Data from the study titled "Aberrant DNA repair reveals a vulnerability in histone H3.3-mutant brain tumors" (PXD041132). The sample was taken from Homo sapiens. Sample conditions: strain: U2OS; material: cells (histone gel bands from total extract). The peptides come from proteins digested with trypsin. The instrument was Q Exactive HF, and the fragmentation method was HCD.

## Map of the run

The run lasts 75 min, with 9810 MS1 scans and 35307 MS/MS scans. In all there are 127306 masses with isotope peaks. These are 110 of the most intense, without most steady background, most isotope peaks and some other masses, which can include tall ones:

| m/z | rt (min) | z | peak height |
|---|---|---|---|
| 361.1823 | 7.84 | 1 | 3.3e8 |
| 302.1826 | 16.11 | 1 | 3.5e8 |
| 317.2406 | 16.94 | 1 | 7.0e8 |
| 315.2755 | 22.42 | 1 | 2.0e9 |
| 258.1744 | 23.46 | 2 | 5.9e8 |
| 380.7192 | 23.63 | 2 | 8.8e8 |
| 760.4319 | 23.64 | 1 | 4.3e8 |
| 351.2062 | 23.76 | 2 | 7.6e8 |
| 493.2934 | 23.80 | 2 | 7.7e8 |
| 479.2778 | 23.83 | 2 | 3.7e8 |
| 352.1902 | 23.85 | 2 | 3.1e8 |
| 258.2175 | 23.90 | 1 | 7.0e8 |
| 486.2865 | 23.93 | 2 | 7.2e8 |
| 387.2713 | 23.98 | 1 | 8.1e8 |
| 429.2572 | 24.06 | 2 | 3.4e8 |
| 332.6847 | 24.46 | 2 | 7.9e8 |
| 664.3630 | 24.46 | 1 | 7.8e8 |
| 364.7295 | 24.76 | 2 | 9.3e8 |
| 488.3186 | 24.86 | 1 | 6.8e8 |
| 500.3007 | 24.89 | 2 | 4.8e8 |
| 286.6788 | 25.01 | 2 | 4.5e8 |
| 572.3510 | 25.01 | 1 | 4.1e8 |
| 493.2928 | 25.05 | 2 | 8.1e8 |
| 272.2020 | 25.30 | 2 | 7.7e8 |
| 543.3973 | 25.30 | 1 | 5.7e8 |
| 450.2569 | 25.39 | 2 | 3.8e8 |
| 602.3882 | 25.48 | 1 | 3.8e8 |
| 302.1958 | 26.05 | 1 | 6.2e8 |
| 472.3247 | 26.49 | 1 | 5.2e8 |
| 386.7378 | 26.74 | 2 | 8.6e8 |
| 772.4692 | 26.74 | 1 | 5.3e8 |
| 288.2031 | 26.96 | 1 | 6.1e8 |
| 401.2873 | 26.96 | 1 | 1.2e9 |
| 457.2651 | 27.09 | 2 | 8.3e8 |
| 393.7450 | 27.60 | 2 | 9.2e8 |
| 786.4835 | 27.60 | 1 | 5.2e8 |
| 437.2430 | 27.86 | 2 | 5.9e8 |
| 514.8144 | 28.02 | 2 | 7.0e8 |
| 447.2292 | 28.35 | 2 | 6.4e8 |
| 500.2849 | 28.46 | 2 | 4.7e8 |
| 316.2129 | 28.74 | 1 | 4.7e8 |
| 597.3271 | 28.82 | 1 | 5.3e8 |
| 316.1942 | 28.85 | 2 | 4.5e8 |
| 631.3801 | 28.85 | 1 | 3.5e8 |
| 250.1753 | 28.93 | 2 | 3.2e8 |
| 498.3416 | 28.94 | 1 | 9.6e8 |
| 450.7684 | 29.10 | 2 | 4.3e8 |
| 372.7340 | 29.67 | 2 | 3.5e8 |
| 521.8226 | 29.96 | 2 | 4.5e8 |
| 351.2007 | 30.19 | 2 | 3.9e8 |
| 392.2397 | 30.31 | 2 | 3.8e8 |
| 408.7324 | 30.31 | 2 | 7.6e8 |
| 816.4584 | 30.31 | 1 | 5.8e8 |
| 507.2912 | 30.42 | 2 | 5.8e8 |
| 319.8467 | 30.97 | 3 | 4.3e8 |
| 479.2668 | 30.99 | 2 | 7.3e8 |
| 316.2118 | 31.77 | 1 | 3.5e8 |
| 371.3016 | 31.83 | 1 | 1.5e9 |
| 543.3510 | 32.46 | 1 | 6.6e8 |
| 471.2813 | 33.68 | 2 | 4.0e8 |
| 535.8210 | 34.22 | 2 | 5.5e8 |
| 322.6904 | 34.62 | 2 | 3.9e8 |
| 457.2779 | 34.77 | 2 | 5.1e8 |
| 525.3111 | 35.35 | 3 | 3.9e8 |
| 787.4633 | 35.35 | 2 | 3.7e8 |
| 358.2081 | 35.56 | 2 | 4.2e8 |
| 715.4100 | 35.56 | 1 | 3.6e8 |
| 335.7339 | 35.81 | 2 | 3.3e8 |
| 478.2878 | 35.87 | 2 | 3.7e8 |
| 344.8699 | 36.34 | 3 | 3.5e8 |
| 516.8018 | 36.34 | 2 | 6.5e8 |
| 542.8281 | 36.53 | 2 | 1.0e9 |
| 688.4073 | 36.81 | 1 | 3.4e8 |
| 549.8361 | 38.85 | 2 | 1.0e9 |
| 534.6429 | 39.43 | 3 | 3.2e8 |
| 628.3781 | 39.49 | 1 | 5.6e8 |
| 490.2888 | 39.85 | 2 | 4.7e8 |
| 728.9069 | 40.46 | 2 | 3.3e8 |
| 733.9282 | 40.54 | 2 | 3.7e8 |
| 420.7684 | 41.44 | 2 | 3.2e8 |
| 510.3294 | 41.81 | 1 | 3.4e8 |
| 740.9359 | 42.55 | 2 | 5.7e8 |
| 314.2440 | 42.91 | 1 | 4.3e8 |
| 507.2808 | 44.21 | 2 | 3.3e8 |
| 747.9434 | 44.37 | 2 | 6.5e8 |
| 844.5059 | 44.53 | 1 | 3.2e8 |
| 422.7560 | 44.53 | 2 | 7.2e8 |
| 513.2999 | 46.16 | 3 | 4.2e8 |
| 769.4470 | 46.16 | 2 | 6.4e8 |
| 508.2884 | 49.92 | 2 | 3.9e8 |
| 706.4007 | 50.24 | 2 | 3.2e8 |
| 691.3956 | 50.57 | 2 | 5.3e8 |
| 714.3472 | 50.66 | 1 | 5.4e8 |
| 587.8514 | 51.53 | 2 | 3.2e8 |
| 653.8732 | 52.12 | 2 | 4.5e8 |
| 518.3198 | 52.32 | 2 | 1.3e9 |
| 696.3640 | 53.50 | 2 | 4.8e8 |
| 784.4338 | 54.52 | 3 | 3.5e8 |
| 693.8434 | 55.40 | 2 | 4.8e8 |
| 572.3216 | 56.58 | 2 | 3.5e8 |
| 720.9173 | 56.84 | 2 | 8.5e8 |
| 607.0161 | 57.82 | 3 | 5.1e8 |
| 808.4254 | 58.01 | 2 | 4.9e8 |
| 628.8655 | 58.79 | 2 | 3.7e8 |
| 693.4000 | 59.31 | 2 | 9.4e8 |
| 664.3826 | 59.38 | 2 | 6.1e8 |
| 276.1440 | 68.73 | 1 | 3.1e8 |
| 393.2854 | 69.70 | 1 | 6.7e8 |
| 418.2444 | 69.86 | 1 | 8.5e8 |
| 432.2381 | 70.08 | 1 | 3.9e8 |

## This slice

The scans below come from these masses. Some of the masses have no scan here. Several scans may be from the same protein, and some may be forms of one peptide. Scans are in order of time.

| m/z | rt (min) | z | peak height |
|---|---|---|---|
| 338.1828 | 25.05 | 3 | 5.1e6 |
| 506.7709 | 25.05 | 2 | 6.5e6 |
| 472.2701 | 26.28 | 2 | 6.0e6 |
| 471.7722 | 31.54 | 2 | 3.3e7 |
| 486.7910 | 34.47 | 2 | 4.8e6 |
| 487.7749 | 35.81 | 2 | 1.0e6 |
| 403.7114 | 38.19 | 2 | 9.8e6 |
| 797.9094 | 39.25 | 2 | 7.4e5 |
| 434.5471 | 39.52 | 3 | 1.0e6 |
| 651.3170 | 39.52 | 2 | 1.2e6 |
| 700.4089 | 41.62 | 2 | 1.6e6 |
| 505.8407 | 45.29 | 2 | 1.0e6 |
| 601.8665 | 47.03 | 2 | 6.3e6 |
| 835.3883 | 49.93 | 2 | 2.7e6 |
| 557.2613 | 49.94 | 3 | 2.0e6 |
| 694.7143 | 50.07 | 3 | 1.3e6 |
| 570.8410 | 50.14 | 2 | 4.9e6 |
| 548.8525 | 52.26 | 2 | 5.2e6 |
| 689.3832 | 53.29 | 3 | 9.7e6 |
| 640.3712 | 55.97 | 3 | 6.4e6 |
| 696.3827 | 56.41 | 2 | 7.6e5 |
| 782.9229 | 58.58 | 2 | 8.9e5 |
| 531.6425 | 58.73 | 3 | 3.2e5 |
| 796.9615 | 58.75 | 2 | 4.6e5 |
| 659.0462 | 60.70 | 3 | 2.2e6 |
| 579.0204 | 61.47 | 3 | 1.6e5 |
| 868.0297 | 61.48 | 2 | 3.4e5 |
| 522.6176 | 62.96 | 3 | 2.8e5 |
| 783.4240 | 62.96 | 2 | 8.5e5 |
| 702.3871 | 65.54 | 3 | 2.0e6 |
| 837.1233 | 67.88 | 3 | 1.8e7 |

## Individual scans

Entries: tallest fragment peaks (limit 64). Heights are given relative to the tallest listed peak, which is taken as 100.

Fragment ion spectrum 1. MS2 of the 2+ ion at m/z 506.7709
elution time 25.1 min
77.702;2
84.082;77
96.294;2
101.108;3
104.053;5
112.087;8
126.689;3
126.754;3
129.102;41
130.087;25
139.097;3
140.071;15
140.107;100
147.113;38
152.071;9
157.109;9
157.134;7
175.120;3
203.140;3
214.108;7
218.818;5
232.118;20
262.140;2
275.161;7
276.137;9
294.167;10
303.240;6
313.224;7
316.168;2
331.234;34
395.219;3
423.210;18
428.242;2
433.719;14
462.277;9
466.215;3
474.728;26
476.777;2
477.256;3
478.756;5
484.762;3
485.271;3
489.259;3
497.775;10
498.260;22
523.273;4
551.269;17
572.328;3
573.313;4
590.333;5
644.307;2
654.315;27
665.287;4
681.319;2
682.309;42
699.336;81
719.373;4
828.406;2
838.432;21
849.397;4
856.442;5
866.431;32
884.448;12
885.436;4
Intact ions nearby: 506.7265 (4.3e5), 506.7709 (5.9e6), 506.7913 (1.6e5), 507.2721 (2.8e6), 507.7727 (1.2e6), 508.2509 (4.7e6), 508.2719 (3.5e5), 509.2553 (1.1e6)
Peak labels: 84.082 is imm. K-NH3, 682.309 is b5, 129.102 is y1-H2O, 147.113 is y1, 331.234 is y2, 866.431 is b6, 654.315 is a5, 130.087 is y1-NH3, 498.260 is precursor-NH3^2+, 838.432 is y6-H2O, 423.210 is b3, 551.269 is b4, 433.719 is b6^2+, 294.167 is b2, 276.137 is b4^2+, 462.277 is y3, 112.087 is imm. R-NH3, 313.224 is y2-H2O, 856.442 is y6, 590.333 is y4, 104.053 is imm. M, 719.373 is y5, 523.273 is a4, 665.287 is b5-NH3, 849.397 is b6-NH3, 101.108 is imm. K, 395.219 is a3
Proposed peptide: RHEQMK[Propionyl]K
Confidence: 90%

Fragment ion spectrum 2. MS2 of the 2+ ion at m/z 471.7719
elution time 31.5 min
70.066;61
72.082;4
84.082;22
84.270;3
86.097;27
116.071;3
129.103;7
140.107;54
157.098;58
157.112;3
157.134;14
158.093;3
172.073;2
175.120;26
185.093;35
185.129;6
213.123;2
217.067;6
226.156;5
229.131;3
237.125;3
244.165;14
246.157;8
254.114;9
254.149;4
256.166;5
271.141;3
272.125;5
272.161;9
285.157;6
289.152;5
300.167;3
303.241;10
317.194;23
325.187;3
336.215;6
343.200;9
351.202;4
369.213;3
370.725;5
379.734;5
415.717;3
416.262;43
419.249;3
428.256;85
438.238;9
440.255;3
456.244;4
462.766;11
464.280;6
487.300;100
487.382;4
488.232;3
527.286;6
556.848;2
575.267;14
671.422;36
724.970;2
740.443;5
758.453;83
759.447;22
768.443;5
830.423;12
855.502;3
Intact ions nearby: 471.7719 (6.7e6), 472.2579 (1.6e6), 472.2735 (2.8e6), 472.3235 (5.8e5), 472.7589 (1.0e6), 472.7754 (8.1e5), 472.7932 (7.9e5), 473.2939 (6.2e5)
Peak labels: 487.300 is y5, 428.256 is y8^2+, 758.453 is y7, 70.066 is imm. P, 157.098 is a2, 416.262 is y4, 671.422 is y6, 185.093 is b2, 175.120 is y1, 317.194 is y3, 244.165 is internal SK[Propionyl]-CO, 462.766 is precursor-H2O^2+, 254.114 is b3-H2O, 272.161 is internal SK[Propionyl], 438.238 is b4-H2O, 343.200 is internal SK[Propionyl]A, 246.157 is y2, 527.286 is b5, 336.215 is y6^2+, 379.734 is y7^2+, 256.166 is internal K[Propionyl]A, 272.125 is b3, 740.443 is y7-H2O, 370.725 is y7-H2O^2+, 456.244 is b4, 351.202 is internal PSK[Propionyl]-H2O, 72.082 is imm. V, 254.149 is internal SK[Propionyl]-H2O, 229.131 is y2-NH3, 300.167 is y3-NH3, 855.502 is y8, 158.093 is y1-NH3, 369.213 is internal PSK[Propionyl], 325.187 is internal SK[Propionyl]A-H2O, 419.249 is y8-H2O^2+
Proposed peptide: SPSK[Propionyl]AVAAR
Confidence: 90%

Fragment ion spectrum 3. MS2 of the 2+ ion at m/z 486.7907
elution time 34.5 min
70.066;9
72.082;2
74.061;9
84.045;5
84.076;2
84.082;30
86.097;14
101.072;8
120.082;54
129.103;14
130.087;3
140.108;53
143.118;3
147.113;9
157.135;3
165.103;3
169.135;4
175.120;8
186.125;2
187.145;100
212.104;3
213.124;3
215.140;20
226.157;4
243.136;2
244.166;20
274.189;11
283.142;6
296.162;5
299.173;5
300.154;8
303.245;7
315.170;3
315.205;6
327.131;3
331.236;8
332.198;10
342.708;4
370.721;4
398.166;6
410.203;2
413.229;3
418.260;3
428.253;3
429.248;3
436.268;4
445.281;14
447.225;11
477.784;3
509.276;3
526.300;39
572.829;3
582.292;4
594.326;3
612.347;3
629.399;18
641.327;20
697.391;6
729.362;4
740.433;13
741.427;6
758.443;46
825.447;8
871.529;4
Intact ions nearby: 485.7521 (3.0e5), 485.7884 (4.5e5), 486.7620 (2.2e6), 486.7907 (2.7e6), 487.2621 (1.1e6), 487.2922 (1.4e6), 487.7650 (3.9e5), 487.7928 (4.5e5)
Peak labels: 187.145 is a2, 758.443 is y5, 84.082 is imm. K-NH3, 215.140 is b2, 629.399 is y4, 445.281 is y3, 86.097 is imm. L/I, 129.103 is y1-H2O, 740.433 is y5-H2O, 147.113 is y1, 74.061 is a1, 331.236 is y2, 315.205 is y4^2+, 299.173 is internal K[Propionyl]N, 84.045 is imm. E-H2O, 436.268 is y6^2+, 370.721 is y5-H2O^2+, 871.529 is y6, 477.784 is precursor-H2O^2+, 428.253 is y3-NH3, 130.087 is y1-NH3, 243.136 is internal LE
Proposed peptide: TLEK[Propionyl]NK[Propionyl]K
Confidence: 90%

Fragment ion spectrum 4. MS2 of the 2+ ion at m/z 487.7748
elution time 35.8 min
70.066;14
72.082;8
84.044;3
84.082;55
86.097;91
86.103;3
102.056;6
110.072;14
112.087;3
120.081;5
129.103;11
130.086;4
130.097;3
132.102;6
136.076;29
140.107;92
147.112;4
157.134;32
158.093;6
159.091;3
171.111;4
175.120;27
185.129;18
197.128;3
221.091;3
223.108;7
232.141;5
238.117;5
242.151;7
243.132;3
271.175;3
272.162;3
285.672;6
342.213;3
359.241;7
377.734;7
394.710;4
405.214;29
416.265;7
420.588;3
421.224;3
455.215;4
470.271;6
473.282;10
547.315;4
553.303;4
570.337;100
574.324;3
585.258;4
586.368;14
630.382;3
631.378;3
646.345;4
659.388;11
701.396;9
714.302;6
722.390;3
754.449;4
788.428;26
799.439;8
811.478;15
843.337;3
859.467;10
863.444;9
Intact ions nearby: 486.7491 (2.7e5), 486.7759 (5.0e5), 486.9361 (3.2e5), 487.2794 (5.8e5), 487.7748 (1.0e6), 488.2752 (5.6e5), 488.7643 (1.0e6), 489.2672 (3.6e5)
Peak labels: 570.337 is y4, 136.076 is imm. Y, 405.214 is b3, 175.120 is y1, 811.478 is y6, 70.066 is imm. P, 473.282 is y3, 377.734 is y5^2+, 359.241 is y2, 158.093 is y1-NH3, 285.672 is y4^2+, 553.303 is y4-NH3, 754.449 is y5, 221.091 is b2, 342.213 is y2-NH3, 112.087 is imm. R-NH3
Proposed peptide: YGK[Propionyl]PNK[Propionyl]R
Confidence: 90%

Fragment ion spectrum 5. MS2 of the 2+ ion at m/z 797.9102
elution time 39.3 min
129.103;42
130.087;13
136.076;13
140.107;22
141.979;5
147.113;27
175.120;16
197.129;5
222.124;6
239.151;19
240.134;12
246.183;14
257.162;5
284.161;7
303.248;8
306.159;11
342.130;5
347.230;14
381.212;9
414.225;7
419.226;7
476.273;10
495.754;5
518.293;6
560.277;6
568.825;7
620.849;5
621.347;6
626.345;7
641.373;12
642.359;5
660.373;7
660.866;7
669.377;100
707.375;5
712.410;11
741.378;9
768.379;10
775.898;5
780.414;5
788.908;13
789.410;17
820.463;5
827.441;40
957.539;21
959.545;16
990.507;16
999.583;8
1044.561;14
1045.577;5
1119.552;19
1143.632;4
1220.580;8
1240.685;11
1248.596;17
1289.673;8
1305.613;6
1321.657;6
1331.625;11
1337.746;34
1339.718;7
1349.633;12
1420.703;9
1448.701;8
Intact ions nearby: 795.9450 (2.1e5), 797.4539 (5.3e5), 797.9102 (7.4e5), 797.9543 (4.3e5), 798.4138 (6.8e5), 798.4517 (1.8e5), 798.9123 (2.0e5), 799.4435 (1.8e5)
Peak labels: 129.103 is y1-H2O, 827.441 is b8, 147.113 is y1, 239.151 is b2-NH3, 1119.552 is b10, 1248.596 is b11, 789.410 is precursor-H2O^2+ M+1, 990.507 is b9, 246.183 is y2, 347.230 is y3, 130.087 is y1-NH3, 788.908 is precursor-H2O^2+, 136.076 is imm. Y, 1349.633 is b12, 641.373 is b6, 712.410 is b7, 1331.625 is b12-H2O, 476.273 is y4, 768.379 is y6, 1420.703 is a13, 1448.701 is b13, 414.225 is b8^2+, 560.277 is b10^2+, 495.754 is b9^2+
Proposed peptide: VRQASVADYEETVK
Confidence: 99%

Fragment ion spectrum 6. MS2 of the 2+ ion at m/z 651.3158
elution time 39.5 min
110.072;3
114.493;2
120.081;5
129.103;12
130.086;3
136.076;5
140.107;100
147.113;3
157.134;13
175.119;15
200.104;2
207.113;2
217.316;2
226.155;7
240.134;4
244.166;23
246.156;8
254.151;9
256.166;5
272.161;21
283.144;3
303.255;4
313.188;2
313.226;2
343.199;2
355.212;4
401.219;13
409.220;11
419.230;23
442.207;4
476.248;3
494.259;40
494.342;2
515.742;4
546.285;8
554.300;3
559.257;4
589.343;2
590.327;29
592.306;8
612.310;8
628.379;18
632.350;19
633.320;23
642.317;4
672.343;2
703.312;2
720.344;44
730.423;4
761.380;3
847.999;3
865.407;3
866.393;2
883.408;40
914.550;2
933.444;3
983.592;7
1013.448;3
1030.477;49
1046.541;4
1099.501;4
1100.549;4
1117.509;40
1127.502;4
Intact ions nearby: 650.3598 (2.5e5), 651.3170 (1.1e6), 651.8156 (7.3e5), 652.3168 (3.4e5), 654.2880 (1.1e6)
Peak labels: 1030.477 is y8, 720.344 is y6, 883.408 is y7, 1117.509 is y9, 244.166 is a2, 419.230 is b3, 272.161 is b2, 175.119 is y1, 157.134 is a1, 401.219 is b3-H2O, 409.220 is y3, 254.151 is b2-H2O, 246.156 is y2, 120.081 is imm. F, 136.076 is imm. Y, 1099.501 is y9-H2O, 515.742 is y8^2+, 559.257 is y9^2+, 442.207 is y7^2+, 642.317 is precursor-H2O^2+, 110.072 is imm. H, 1013.448 is y8-NH3, 703.312 is y6-NH3
Proposed peptide: K[Propionyl]SFYSSHYAR
Confidence: 85%

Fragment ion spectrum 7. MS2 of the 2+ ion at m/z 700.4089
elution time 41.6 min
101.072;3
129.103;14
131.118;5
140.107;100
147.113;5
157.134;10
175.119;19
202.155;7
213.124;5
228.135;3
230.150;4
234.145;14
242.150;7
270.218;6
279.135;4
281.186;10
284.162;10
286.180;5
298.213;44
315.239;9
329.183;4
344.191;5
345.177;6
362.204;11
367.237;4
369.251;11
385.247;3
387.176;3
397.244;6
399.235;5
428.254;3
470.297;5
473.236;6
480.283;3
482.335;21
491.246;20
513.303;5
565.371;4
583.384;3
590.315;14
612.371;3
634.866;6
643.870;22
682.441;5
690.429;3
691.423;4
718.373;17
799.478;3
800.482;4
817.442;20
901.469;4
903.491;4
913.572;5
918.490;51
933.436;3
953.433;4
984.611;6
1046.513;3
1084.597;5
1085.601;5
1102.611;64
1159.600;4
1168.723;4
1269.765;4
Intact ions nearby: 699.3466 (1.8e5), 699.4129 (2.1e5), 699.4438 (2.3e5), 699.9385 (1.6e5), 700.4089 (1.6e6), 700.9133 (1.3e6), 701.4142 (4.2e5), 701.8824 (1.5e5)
Peak labels: 1102.611 is y9, 918.490 is y8, 298.213 is b2, 643.870 is y10^2+, 482.335 is b3, 817.442 is y7, 491.246 is y4, 718.373 is y6, 590.315 is y5, 234.145 is y2, 129.103 is y1-H2O, 369.251 is internal K[Propionyl]K[Propionyl], 362.204 is y3, 281.186 is b2-NH3, 473.236 is y4-H2O, 397.244 is b6-NH3^2+, 345.177 is y3-NH3, 634.866 is y10-H2O^2+, 270.218 is a2, 1085.601 is y9-H2O M+1, 1084.597 is y9-H2O, 147.113 is y1, 344.191 is y3-H2O, 470.297 is internal K[Propionyl]K[Propionyl]T, 513.303 is internal K[Propionyl]TVQ, 901.469 is y8-NH3, 565.371 is b4-H2O, 367.237 is internal K[Propionyl]TV-H2O, 329.183 is internal TVQ, 583.384 is b4, 101.072 is imm. Q, 385.247 is internal K[Propionyl]TV, 428.254 is internal TVQV, 228.135 is internal VQ
Proposed peptide: IK[Propionyl]K[Propionyl]TVQVEQSK
Confidence: 90%

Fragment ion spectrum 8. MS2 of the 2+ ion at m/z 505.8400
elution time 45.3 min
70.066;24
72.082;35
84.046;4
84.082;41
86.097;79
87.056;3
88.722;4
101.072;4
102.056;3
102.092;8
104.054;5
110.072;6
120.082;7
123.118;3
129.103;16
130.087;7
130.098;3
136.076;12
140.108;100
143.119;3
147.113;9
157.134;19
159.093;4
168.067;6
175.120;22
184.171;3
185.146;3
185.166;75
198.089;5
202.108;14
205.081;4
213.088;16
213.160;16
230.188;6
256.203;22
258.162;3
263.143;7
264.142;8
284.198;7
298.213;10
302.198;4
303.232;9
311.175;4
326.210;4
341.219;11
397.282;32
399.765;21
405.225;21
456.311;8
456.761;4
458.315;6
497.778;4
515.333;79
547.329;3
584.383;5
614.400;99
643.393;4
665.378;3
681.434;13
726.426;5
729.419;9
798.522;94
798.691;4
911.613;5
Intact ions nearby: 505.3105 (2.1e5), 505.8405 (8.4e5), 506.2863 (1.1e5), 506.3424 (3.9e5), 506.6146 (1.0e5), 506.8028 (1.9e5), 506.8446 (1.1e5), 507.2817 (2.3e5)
Peak labels: 614.400 is y5, 798.522 is y6, 515.333 is y4, 86.097 is imm. L/I, 185.166 is a2, 72.082 is imm. V, 397.282 is b3, 175.120 is y1, 256.203 is internal K[Propionyl]V-CO, 399.765 is y6^2+, 213.160 is b2, 341.219 is internal K[Propionyl]VG, 298.213 is internal IK[Propionyl], 456.311 is y7^2+, 284.198 is internal K[Propionyl]V, 458.315 is y3, 911.613 is y7
Proposed peptide: VIK[Propionyl]VGK[Propionyl]VR
Confidence: 90%

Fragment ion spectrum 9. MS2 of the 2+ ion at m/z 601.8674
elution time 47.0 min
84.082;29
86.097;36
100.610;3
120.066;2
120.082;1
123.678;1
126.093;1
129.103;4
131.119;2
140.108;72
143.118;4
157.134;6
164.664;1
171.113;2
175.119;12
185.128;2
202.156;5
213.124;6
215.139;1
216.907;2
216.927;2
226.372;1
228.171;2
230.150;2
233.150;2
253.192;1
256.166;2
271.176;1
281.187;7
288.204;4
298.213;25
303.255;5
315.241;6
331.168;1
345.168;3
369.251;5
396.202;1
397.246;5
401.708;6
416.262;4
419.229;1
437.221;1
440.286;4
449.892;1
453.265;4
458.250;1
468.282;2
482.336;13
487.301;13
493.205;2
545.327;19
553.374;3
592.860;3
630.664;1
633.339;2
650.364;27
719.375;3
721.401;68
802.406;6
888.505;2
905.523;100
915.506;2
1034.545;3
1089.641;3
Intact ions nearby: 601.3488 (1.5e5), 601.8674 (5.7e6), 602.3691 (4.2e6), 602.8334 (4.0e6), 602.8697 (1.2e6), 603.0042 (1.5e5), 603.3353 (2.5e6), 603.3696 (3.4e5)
Peak labels: 905.523 is y7, 721.401 is y6, 86.097 is imm. L/I, 650.364 is y5, 298.213 is b2, 545.327 is y8^2+, 487.301 is y4, 482.336 is b3, 175.119 is y1, 281.187 is b2-NH3, 369.251 is internal K[Propionyl]K[Propionyl], 416.262 is y3, 440.286 is internal K[Propionyl]K[Propionyl]A, 453.265 is y7^2+, 288.204 is y2, 1089.641 is y8, 592.860 is precursor-H2O^2+, 553.374 is b4, 228.171 is internal K[Propionyl]A-CO, 256.166 is internal K[Propionyl]A, 633.339 is y5-NH3, 888.505 is y7-NH3, 271.176 is y2-NH3, 419.229 is internal K[Propionyl]AY
Proposed peptide: LK[Propionyl]K[Propionyl]AYAQIR
Confidence: 90%

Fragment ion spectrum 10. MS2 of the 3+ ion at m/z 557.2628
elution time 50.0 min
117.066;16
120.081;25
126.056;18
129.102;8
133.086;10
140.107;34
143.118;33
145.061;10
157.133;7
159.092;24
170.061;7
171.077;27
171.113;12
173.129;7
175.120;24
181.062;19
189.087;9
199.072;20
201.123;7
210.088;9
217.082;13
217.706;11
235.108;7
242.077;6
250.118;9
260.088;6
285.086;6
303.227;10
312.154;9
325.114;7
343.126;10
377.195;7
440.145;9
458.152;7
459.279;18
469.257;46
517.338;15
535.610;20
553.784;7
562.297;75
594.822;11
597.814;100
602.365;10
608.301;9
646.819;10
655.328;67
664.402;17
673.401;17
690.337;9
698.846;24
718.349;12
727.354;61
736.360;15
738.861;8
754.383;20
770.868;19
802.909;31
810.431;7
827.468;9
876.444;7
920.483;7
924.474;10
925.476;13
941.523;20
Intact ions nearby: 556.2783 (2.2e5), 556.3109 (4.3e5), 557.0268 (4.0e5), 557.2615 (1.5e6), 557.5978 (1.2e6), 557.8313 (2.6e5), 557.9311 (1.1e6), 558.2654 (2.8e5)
Peak labels: 597.814 is y8^2+, 562.297 is y7^2+, 655.328 is y9^2+, 727.354 is y11^2+, 469.257 is y6^2+, 698.846 is y10^2+, 175.120 is y1, 159.092 is imm. W, 199.072 is b2-H2O, 770.868 is y12^2+, 117.066 is internal SG-CO, 736.360 is y5-NH3, 217.082 is b2, 718.349 is y11-H2O^2+, 145.061 is internal SG, 646.819 is y9-NH3^2+, 343.126 is b4-H2O, 690.337 is y10-NH3^2+, 189.087 is a2, 608.301 is y4-NH3, 377.195 is y5^2+, 458.152 is b5-H2O, 920.483 is y6-NH3, 553.784 is y7-NH3^2+, 242.077 is internal GSD-H2O, 260.088 is internal GSD
Proposed peptide: ESGSDAWK[Propionyl]QYMRR
Confidence: 90%

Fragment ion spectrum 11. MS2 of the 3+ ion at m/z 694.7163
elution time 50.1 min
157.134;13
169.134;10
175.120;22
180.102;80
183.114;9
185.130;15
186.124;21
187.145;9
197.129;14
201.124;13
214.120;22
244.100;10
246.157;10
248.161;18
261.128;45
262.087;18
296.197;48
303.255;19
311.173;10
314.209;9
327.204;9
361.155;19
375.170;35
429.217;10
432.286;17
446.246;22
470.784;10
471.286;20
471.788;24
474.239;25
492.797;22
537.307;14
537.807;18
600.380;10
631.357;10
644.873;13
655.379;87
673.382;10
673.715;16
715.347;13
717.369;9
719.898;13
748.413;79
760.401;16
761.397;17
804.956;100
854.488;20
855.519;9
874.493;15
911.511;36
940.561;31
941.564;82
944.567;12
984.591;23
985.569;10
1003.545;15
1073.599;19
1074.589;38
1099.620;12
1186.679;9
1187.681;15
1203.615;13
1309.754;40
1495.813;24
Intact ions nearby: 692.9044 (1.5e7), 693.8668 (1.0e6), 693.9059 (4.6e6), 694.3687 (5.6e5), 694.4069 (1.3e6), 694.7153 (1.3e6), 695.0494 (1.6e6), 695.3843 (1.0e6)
Peak labels: 804.956 is y14^2+, 655.379 is y11^2+, 748.413 is y13^2+, 261.128 is b2, 1309.754 is y11, 911.511 is y16^2+, 375.170 is b3, 474.239 is b4, 1495.813 is y13, 984.591 is y8, 446.246 is a4, 492.797 is y8^2+, 214.120 is internal NV, 186.124 is internal NV-CO, 854.488 is y15^2+, 361.155 is internal M[Oxidation]NV, 262.087 is internal M[Oxidation]N, 248.161 is y2, 432.286 is y3, 673.715 is precursor-CH4SO^3+ M+1, 197.129 is b2-CH4SO, 719.898 is y12^2+, 1099.620 is y9, 673.382 is precursor-CH4SO^3+, 311.173 is b3-CH4SO, 327.204 is internal NVI
Proposed peptide: IM[Oxidation]NVIGEPIDERGPIK[Propionyl]TK
Confidence: 85%

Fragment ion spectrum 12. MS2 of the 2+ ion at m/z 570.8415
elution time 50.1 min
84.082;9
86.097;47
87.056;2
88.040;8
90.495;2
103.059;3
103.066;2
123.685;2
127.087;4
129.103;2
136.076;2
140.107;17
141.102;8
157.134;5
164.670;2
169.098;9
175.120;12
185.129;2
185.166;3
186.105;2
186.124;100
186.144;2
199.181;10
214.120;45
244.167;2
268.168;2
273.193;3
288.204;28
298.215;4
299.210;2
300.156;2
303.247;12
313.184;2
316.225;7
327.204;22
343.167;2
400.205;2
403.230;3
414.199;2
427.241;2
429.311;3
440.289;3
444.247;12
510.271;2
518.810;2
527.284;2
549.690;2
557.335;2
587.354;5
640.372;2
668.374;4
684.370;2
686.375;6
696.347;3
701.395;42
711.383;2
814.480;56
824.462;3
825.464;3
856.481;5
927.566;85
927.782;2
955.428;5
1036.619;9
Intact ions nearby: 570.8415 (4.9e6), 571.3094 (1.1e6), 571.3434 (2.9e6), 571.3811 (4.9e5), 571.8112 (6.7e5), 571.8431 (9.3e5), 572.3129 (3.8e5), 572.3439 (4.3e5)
Peak labels: 186.124 is a2, 927.566 is y7, 814.480 is y6, 86.097 is imm. L/I, 214.120 is b2, 701.395 is y5, 288.204 is y2, 327.204 is b3, 175.120 is y1, 88.040 is imm. D, 587.354 is y4, 403.230 is y3, 440.289 is b4, 684.370 is y5-NH3, 414.199 is internal NK[Propionyl]D, 427.241 is b7^2+, 299.210 is a3, 527.284 is internal INK[Propionyl]D, 87.056 is a1, 300.156 is internal K[Propionyl]D
Proposed peptide: NVLINK[Propionyl]DIR
Confidence: 90%

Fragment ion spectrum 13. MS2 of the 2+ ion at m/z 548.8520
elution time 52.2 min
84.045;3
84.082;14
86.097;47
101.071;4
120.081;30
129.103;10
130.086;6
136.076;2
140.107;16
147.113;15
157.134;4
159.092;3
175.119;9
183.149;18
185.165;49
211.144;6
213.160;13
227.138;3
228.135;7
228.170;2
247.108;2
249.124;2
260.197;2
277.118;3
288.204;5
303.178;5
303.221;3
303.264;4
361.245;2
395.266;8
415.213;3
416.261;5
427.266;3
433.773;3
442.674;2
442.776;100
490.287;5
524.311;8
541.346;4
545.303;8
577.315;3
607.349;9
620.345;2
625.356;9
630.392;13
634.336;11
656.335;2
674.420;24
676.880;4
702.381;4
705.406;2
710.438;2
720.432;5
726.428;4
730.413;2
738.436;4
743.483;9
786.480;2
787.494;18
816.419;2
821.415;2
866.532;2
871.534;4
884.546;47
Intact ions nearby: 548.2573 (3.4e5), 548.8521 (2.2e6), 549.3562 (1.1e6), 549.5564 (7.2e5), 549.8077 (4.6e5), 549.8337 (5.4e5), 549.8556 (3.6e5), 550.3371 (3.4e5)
Peak labels: 442.776 is y7^2+, 185.165 is a2, 86.097 is imm. L/I, 884.546 is y7, 183.149 is internal PL-CO, 787.494 is y6, 147.113 is y1, 84.082 is imm. K-NH3, 213.160 is b2, 129.103 is y1-H2O, 625.356 is internal PLK[Propionyl]ET, 395.266 is internal PLK[Propionyl], 524.311 is internal PLK[Propionyl]E, 211.144 is internal PL, 130.086 is y1-NH3, 490.287 is y4, 738.436 is internal PLK[Propionyl]ETI, 433.773 is y7-H2O^2+, 84.045 is imm. E-H2O, 260.197 is y2, 361.245 is y3, 866.532 is y7-H2O
Proposed peptide: LVPLK[Propionyl]ETIK
Confidence: 90%

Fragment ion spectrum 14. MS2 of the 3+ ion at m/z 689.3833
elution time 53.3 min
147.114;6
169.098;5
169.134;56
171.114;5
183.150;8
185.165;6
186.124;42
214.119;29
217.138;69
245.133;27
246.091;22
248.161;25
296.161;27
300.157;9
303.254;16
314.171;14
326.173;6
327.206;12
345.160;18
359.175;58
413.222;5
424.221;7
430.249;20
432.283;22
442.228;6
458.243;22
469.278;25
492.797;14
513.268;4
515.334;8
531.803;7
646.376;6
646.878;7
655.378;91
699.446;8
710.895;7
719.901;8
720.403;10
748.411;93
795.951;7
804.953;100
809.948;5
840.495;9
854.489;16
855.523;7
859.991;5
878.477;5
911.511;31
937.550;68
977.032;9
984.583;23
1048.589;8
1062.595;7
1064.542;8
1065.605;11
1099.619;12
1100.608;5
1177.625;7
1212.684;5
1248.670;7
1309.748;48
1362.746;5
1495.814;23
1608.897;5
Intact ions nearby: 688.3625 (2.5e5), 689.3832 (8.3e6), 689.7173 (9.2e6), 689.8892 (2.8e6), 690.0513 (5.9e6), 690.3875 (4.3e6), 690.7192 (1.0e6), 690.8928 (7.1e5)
Against scan 11, this peptide measures about 16.00 Da lighter. Recurring here: that scan's y11, y11^2+, y12^2+, y13, y13^2+, y14^2+, y15^2+ and y16^2+. Moved by the same mass: scan 11's b2 to 245.133, b3 to 359.175, b4 to 458.243.
Peak labels: 804.953 is y14^2+, 748.411 is y13^2+, 655.378 is y11^2+, 217.138 is a2, 359.175 is b3, 1309.748 is y11, 186.124 is internal NV-CO, 911.511 is y16^2+, 214.119 is internal NV, 245.133 is b2, 248.161 is y2, 984.583 is y8, 1495.814 is y13, 458.243 is b4, 246.091 is internal MN, 432.283 is y3, 430.249 is a4, 345.160 is internal MNV, 854.489 is y15^2+, 492.797 is y8^2+, 1099.619 is y9, 327.206 is internal NVI, 720.403 is y12^2+ M+1, 300.157 is internal IGE, 977.032 is y17^2+, 699.446 is y6, 719.901 is y12^2+, 1064.542 is b10-H2O, 795.951 is y14-H2O^2+, 710.895 is y12-H2O^2+, 646.878 is y11-H2O^2+ M+1, 147.114 is y1, 646.376 is y11-H2O^2+, 326.173 is internal PID, 1608.897 is y14, 171.114 is internal IG, 1212.684 is y10
Proposed peptide: IMNVIGEPIDERGPIK[Propionyl]TK
Confidence: 90%

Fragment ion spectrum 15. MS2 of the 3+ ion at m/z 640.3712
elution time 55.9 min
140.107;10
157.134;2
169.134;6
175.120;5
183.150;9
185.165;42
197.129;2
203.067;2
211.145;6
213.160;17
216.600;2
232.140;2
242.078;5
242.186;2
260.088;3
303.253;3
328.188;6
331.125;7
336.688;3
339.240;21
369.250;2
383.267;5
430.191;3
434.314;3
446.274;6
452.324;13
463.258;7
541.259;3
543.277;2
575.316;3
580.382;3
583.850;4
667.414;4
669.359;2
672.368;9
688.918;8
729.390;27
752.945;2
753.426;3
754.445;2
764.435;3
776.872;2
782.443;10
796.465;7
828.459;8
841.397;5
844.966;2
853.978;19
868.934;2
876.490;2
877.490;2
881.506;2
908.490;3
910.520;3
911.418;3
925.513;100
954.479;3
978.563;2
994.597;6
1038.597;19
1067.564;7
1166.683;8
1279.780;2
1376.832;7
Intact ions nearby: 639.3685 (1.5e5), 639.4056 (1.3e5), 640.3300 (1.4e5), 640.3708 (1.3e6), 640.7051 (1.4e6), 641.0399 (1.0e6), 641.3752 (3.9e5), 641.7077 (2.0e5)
Peak labels: 925.513 is y9, 185.165 is a2, 729.390 is y7, 339.240 is internal PIK, 853.978 is y17^2+, 1038.597 is y10, 213.160 is b2, 452.324 is internal PIKI, 672.368 is y6, 183.150 is internal PI-CO, 1166.683 is y11, 828.459 is y8, 688.918 is y13^2+, 796.465 is y16^2+, 331.125 is internal DSGA, 463.258 is y9^2+, 1376.832 is y13, 211.145 is internal PI, 446.274 is y4, 994.597 is b10, 169.134 is internal PV-CO, 328.188 is b3, 242.078 is internal DSG-H2O, 175.120 is y1, 583.850 is y11^2+, 910.520 is y18^2+, 575.316 is y5, 260.088 is internal DSG, 336.688 is y6^2+, 908.490 is y9-NH3, 242.186 is internal IK, 881.506 is b9, 844.966 is y17-H2O^2+, 203.067 is internal DS, 197.129 is internal PV, 543.277 is b6, 752.945 is y15^2+, 1279.780 is y12, 232.140 is y2
Proposed peptide: VLDSGAPIKIPVGPETLGR
Confidence: 99%

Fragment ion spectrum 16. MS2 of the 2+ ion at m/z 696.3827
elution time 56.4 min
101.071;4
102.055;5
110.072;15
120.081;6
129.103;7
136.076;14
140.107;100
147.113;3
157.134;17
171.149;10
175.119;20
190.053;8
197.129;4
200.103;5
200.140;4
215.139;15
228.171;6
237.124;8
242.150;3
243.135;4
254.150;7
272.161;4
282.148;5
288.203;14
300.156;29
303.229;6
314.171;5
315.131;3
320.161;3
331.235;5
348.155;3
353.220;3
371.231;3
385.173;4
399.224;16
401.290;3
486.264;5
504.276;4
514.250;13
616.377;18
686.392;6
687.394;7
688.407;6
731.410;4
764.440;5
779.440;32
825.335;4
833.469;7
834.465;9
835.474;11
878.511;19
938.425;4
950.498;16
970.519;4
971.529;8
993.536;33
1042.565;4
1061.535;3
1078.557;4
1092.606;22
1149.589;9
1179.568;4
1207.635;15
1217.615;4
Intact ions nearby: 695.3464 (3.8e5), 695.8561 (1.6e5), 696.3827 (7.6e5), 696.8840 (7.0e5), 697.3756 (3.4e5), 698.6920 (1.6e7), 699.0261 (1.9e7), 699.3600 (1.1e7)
Peak labels: 993.536 is y8, 779.440 is y6, 300.156 is b2, 1092.606 is y9, 175.119 is y1, 878.511 is y7, 616.377 is y5, 157.134 is a1, 399.224 is b3, 1207.635 is y10, 288.203 is y2, 136.076 is imm. Y, 514.250 is b4, 314.171 is internal VDV, 282.148 is b2-H2O, 101.071 is imm. Q, 272.161 is a2, 371.231 is a3, 242.150 is internal QI, 401.290 is y3
Proposed peptide: K[Propionyl]DVDVYSQILR
Confidence: 85%

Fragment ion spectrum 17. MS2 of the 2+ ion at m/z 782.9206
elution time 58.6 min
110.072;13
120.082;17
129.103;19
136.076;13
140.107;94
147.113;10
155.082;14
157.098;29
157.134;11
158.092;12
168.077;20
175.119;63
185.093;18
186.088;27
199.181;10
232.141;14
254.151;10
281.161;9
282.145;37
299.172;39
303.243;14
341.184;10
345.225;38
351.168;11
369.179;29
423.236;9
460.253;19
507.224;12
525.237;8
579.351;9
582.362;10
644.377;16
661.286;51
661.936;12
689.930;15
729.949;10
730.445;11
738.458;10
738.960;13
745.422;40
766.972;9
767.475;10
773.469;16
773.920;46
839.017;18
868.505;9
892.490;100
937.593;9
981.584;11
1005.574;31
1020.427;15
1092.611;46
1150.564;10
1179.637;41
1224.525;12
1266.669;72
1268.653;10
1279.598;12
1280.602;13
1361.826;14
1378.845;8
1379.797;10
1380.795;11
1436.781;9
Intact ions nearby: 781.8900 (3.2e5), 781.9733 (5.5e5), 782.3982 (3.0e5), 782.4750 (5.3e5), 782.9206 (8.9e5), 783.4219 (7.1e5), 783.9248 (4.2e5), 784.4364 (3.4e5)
Peak labels: 892.490 is y7, 1266.669 is y11, 175.119 is y1, 773.920 is precursor-H2O^2+, 1092.611 is y9, 1179.637 is y10, 745.422 is y6, 299.172 is b3, 345.225 is y3, 282.145 is b3-NH3, 1005.574 is y8, 369.179 is b4-NH3, 186.088 is b2, 168.077 is b2-H2O, 460.253 is y4, 120.082 is imm. F, 644.377 is y5, 232.141 is y2, 158.092 is a2, 281.161 is b3-H2O, 1436.781 is y13
Proposed peptide: QGLSSSIFTK[Propionyl]DLGR
Confidence: 90%

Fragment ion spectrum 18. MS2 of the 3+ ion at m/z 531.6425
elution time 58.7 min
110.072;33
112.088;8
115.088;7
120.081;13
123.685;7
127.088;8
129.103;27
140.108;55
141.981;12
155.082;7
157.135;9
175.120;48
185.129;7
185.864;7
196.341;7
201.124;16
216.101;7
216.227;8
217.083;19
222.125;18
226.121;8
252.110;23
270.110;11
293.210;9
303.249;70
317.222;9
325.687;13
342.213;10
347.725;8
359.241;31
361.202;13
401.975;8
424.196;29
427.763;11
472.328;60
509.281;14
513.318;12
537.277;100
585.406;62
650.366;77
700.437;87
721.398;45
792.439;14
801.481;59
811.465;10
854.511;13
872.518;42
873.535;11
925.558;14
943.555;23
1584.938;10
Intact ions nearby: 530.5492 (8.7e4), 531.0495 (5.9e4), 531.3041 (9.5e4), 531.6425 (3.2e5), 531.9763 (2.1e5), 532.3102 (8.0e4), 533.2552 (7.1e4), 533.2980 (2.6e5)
Peak labels: 537.277 is b5, 700.437 is y5, 650.366 is b6, 585.406 is y4, 472.328 is y3, 801.481 is y6, 175.120 is y1, 721.398 is b7, 872.518 is y7, 110.072 is imm. H, 359.241 is y2, 424.196 is b4, 252.110 is b2, 943.555 is y8, 217.083 is internal TD, 925.558 is y8-H2O, 509.281 is a5, 792.439 is b8, 854.511 is y7-H2O, 325.687 is b6^2+, 361.202 is b7^2+, 427.763 is y7-H2O^2+, 342.213 is y2-NH3, 293.210 is y4^2+, 157.135 is internal AL-CO, 112.088 is imm. R-NH3, 216.101 is internal NT, 185.129 is internal AL
Proposed peptide: HNTALLAATDLLK[Propionyl]R
Confidence: 90%

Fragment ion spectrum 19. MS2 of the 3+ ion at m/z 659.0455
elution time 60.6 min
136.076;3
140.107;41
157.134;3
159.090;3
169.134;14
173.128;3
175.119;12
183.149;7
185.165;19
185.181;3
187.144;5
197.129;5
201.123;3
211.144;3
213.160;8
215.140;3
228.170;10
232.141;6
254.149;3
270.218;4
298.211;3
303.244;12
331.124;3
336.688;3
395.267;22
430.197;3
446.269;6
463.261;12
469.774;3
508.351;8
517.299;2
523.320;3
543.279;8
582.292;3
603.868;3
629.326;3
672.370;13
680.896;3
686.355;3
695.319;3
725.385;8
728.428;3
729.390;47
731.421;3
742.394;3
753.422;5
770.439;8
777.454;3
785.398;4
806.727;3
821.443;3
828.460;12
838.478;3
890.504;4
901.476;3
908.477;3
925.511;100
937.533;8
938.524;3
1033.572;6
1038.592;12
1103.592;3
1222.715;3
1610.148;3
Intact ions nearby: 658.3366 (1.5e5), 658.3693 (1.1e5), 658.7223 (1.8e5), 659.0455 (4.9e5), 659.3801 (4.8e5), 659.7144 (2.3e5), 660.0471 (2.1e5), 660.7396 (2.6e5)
Against scan 15, this peptide measures about 56.02 Da heavier. Recurring here: scan 15's y4, y6, y6^2+, y7, y8, y9, y9^2+ and y10. Shifted by that mass, divided by the ion's charge: scan 15's b9 to 937.533, y11 to 1222.715, y18^2+ to 938.524.
Peak labels: 925.511 is y9, 729.390 is y7, 395.267 is internal PIK[Propionyl], 185.165 is a2, 169.134 is internal PV-CO, 672.370 is y6, 828.460 is y8, 463.261 is y9^2+, 175.119 is y1, 1038.592 is y10, 508.351 is internal PIK[Propionyl]I, 543.279 is b6, 937.533 is b9, 213.160 is b2, 183.149 is internal PI-CO, 232.141 is y2, 446.269 is y4, 753.422 is b8, 197.129 is internal PV, 187.144 is internal TL-CO, 270.218 is internal IK[Propionyl]-CO, 215.140 is internal TL, 938.524 is y18^2+, 211.144 is internal PI, 336.688 is y6^2+, 298.211 is internal IK[Propionyl], 908.477 is y9-NH3, 331.124 is internal DSGA, 254.149 is internal PVG, 1222.715 is y11, 517.299 is b10-NH3^2+
Proposed peptide: VLDSGAPIK[Propionyl]IPVGPETLGR
Confidence: 90%

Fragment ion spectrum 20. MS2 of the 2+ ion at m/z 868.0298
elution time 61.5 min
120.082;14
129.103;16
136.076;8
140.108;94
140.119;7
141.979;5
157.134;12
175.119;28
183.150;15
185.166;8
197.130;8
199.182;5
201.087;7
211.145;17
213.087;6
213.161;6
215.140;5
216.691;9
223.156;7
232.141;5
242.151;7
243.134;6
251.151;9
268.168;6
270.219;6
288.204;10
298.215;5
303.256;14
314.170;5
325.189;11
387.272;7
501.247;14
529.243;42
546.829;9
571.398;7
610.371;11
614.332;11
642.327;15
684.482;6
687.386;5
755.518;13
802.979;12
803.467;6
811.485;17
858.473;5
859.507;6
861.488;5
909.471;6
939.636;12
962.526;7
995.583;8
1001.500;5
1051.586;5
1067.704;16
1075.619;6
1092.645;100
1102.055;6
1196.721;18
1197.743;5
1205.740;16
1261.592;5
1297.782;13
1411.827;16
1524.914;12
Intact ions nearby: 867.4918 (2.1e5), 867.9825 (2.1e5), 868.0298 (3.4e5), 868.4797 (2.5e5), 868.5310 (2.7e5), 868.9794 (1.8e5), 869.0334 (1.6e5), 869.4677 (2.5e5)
Peak labels: 175.119 is y1, 1196.721 is y9, 811.485 is y13^2+, 211.145 is b2, 1411.827 is y11, 1067.704 is y8, 183.150 is a2, 1297.782 is y10, 755.518 is y6, 939.636 is y7, 802.979 is y13-NH3^2+, 1524.914 is y12, 325.189 is internal PLN, 288.204 is y2, 571.398 is y4, 387.272 is y3, 962.526 is b8-H2O, 684.482 is y5, 859.507 is precursor-NH3^2+, 1051.586 is b9
Proposed peptide: IPLNTEQK[Propionyl]ALK[Propionyl]VLR
Confidence: 90%

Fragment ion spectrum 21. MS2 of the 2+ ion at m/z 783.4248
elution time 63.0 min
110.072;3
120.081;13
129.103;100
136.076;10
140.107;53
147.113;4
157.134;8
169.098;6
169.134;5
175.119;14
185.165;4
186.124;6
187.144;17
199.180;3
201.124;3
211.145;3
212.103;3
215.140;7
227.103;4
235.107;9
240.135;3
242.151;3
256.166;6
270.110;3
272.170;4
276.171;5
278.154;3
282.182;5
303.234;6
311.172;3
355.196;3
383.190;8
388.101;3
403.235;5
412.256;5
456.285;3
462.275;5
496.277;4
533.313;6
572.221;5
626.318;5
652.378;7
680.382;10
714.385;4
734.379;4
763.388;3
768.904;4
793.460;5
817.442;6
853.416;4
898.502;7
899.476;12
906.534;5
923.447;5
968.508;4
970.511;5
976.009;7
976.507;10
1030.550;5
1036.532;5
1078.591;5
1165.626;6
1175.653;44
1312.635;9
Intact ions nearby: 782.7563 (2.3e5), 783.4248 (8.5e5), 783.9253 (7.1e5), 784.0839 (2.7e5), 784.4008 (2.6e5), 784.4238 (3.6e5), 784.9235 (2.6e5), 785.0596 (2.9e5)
Peak labels: 129.103 is y1-H2O, 1175.653 is y10, 120.081 is imm. F, 680.382 is y5, 235.107 is a2, 383.190 is internal PGDL, 652.378 is y11^2+, 533.313 is y4, 793.460 is y6, 1078.591 is y9, 403.235 is internal FAK[Propionyl], 462.275 is y3, 147.113 is y1, 496.277 is internal PGDLI, 278.154 is y2, 270.110 is internal PGD
Proposed peptide: DFKPGDLIFAK[Propionyl]MK
Confidence: 90%

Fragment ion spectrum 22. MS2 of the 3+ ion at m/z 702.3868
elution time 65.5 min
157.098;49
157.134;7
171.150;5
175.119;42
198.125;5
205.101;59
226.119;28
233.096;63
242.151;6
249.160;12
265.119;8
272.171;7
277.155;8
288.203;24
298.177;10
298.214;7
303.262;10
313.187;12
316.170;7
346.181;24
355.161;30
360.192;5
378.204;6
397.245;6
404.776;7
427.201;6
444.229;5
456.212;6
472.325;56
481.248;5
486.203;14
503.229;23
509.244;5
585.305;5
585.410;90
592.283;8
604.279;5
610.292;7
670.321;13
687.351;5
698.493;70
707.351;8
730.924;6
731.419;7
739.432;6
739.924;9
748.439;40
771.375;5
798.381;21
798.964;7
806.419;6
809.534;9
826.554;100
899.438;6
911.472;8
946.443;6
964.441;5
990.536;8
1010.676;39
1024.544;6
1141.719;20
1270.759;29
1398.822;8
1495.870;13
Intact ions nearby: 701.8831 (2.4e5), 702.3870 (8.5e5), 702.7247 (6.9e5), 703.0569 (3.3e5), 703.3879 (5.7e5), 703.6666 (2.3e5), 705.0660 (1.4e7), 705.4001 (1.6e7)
Peak labels: 826.554 is y6, 585.410 is y4, 698.493 is y5, 233.096 is b2, 205.101 is a2, 472.325 is y3, 175.119 is y1, 748.439 is y11^2+, 1010.676 is y7, 355.161 is internal PQE, 1270.759 is y9, 226.119 is internal PQ, 346.181 is b3, 288.203 is y2, 798.381 is internal PQEMK[Propionyl]Q, 1141.719 is y8, 486.203 is internal PQEM, 670.321 is internal PQEMK[Propionyl], 1495.870 is y11, 313.187 is internal K[Propionyl]Q, 249.160 is internal LY-CO, 739.924 is y11-NH3^2+, 809.534 is y6-NH3, 707.351 is b6, 1398.822 is y10, 277.155 is internal LY, 265.119 is internal YT, 592.283 is b5-H2O, 316.170 is internal MK[Propionyl], 798.964 is y12^2+, 610.292 is b5, 298.214 is internal IK[Propionyl], 378.204 is internal LYT, 739.432 is y11-H2O^2+, 456.212 is internal TPQE, 946.443 is b8-H2O, 242.151 is internal QI, 198.125 is internal PQ-CO, 964.441 is b8, 444.229 is internal MK[Propionyl]Q, 509.244 is b4, 360.192 is internal LYT-H2O, 481.248 is a4
Proposed peptide: TMLYTPQEMK[Propionyl]QIIK[Propionyl]IR
Confidence: 90%

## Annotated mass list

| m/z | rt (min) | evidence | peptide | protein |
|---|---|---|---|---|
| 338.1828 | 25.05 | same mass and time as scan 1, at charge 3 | RHEQMK[Propionyl]K | SEPTIN7 |
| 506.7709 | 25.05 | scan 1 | RHEQMK[Propionyl]K | SEPTIN7 |
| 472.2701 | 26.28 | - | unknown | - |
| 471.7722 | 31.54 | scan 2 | SPSK[Propionyl]AVAAR | SEC61B |
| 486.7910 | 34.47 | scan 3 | TLEK[Propionyl]NK[Propionyl]K | SEPTIN7 |
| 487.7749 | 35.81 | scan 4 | YGK[Propionyl]PNK[Propionyl]R | PSIP1 (or a close relative) |
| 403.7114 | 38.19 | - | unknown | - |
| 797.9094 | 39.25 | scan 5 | VRQASVADYEETVK | ALDH7A1 |
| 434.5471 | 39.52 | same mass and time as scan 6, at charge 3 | K[Propionyl]SFYSSHYAR | PPHLN1 |
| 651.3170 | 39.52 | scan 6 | K[Propionyl]SFYSSHYAR | PPHLN1 |
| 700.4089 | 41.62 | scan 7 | IK[Propionyl]K[Propionyl]TVQVEQSK | SEPTIN7 |
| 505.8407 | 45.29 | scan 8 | VIK[Propionyl]VGK[Propionyl]VR | IDH3B |
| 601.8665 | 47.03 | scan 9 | LK[Propionyl]K[Propionyl]AYAQIR | ALDH7A1 |
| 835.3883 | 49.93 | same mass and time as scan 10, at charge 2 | ESGSDAWK[Propionyl]QYMRR | ALDH7A1 |
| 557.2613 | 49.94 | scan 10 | ESGSDAWK[Propionyl]QYMRR | ALDH7A1 |
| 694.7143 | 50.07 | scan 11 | IM[Oxidation]NVIGEPIDERGPIK[Propionyl]TK | ATP5F1B |
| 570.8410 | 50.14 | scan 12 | NVLINK[Propionyl]DIR | CALR |
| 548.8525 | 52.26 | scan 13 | LVPLK[Propionyl]ETIK | ATP5F1B |
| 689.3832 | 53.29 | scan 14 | IMNVIGEPIDERGPIK[Propionyl]TK | ATP5F1B |
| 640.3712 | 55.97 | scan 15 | VLDSGAPIKIPVGPETLGR | ATP5F1B |
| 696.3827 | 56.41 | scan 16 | K[Propionyl]DVDVYSQILR | NUP85 |
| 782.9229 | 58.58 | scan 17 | QGLSSSIFTK[Propionyl]DLGR | ALDH7A1 |
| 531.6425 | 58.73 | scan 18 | HNTALLAATDLLK[Propionyl]R | COQ6 |
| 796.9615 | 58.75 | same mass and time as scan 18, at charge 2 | HNTALLAATDLLK[Propionyl]R | COQ6 |
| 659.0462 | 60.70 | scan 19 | VLDSGAPIK[Propionyl]IPVGPETLGR | ATP5F1B |
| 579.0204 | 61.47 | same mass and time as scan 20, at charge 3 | IPLNTEQK[Propionyl]ALK[Propionyl]VLR | NUP85 |
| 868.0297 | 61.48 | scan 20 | IPLNTEQK[Propionyl]ALK[Propionyl]VLR | NUP85 |
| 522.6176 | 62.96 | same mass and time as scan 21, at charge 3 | DFKPGDLIFAK[Propionyl]MK | PSIP1 |
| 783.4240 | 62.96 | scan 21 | DFKPGDLIFAK[Propionyl]MK | PSIP1 |
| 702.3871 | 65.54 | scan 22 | TMLYTPQEMK[Propionyl]QIIK[Propionyl]IR | RUVBL1 |
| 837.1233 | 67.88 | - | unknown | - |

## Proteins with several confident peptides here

- Scans 1, 3 and 7: 3 peptides of Septin-7 (SEPTIN7, Q16181). These scans cover residues 87-97, 382-388 and 426-432 of its 437 residues.
- Scans 4 and 21: 2 peptides of PC4 and SFRS1-interacting protein (PSIP1, O75475). These scans cover residues 4-16 and 68-74 of its 530 residues. 1 of the peptides could also come from a close relative.
- Scans 5, 9, 10 and 17: 4 peptides of Alpha-aminoadipic semialdehyde dehydrogenase (ALDH7A1, P49419). These scans cover residues 80-93, 350-358, 453-466 and 507-519 of its 539 residues.
- Scans 11, 13, 14, 15 and 19: 3 peptides of ATP synthase F(1) complex subunit beta, mitochondrial (ATP5F1B, P06576). These scans cover residues 125-161 and 481-489 of its 529 residues.
- Scans 16 and 20: 2 peptides of Nuclear pore complex protein Nup85 (NUP85, Q9BW27). These scans cover residues 59-69 and 442-455 of its 656 residues.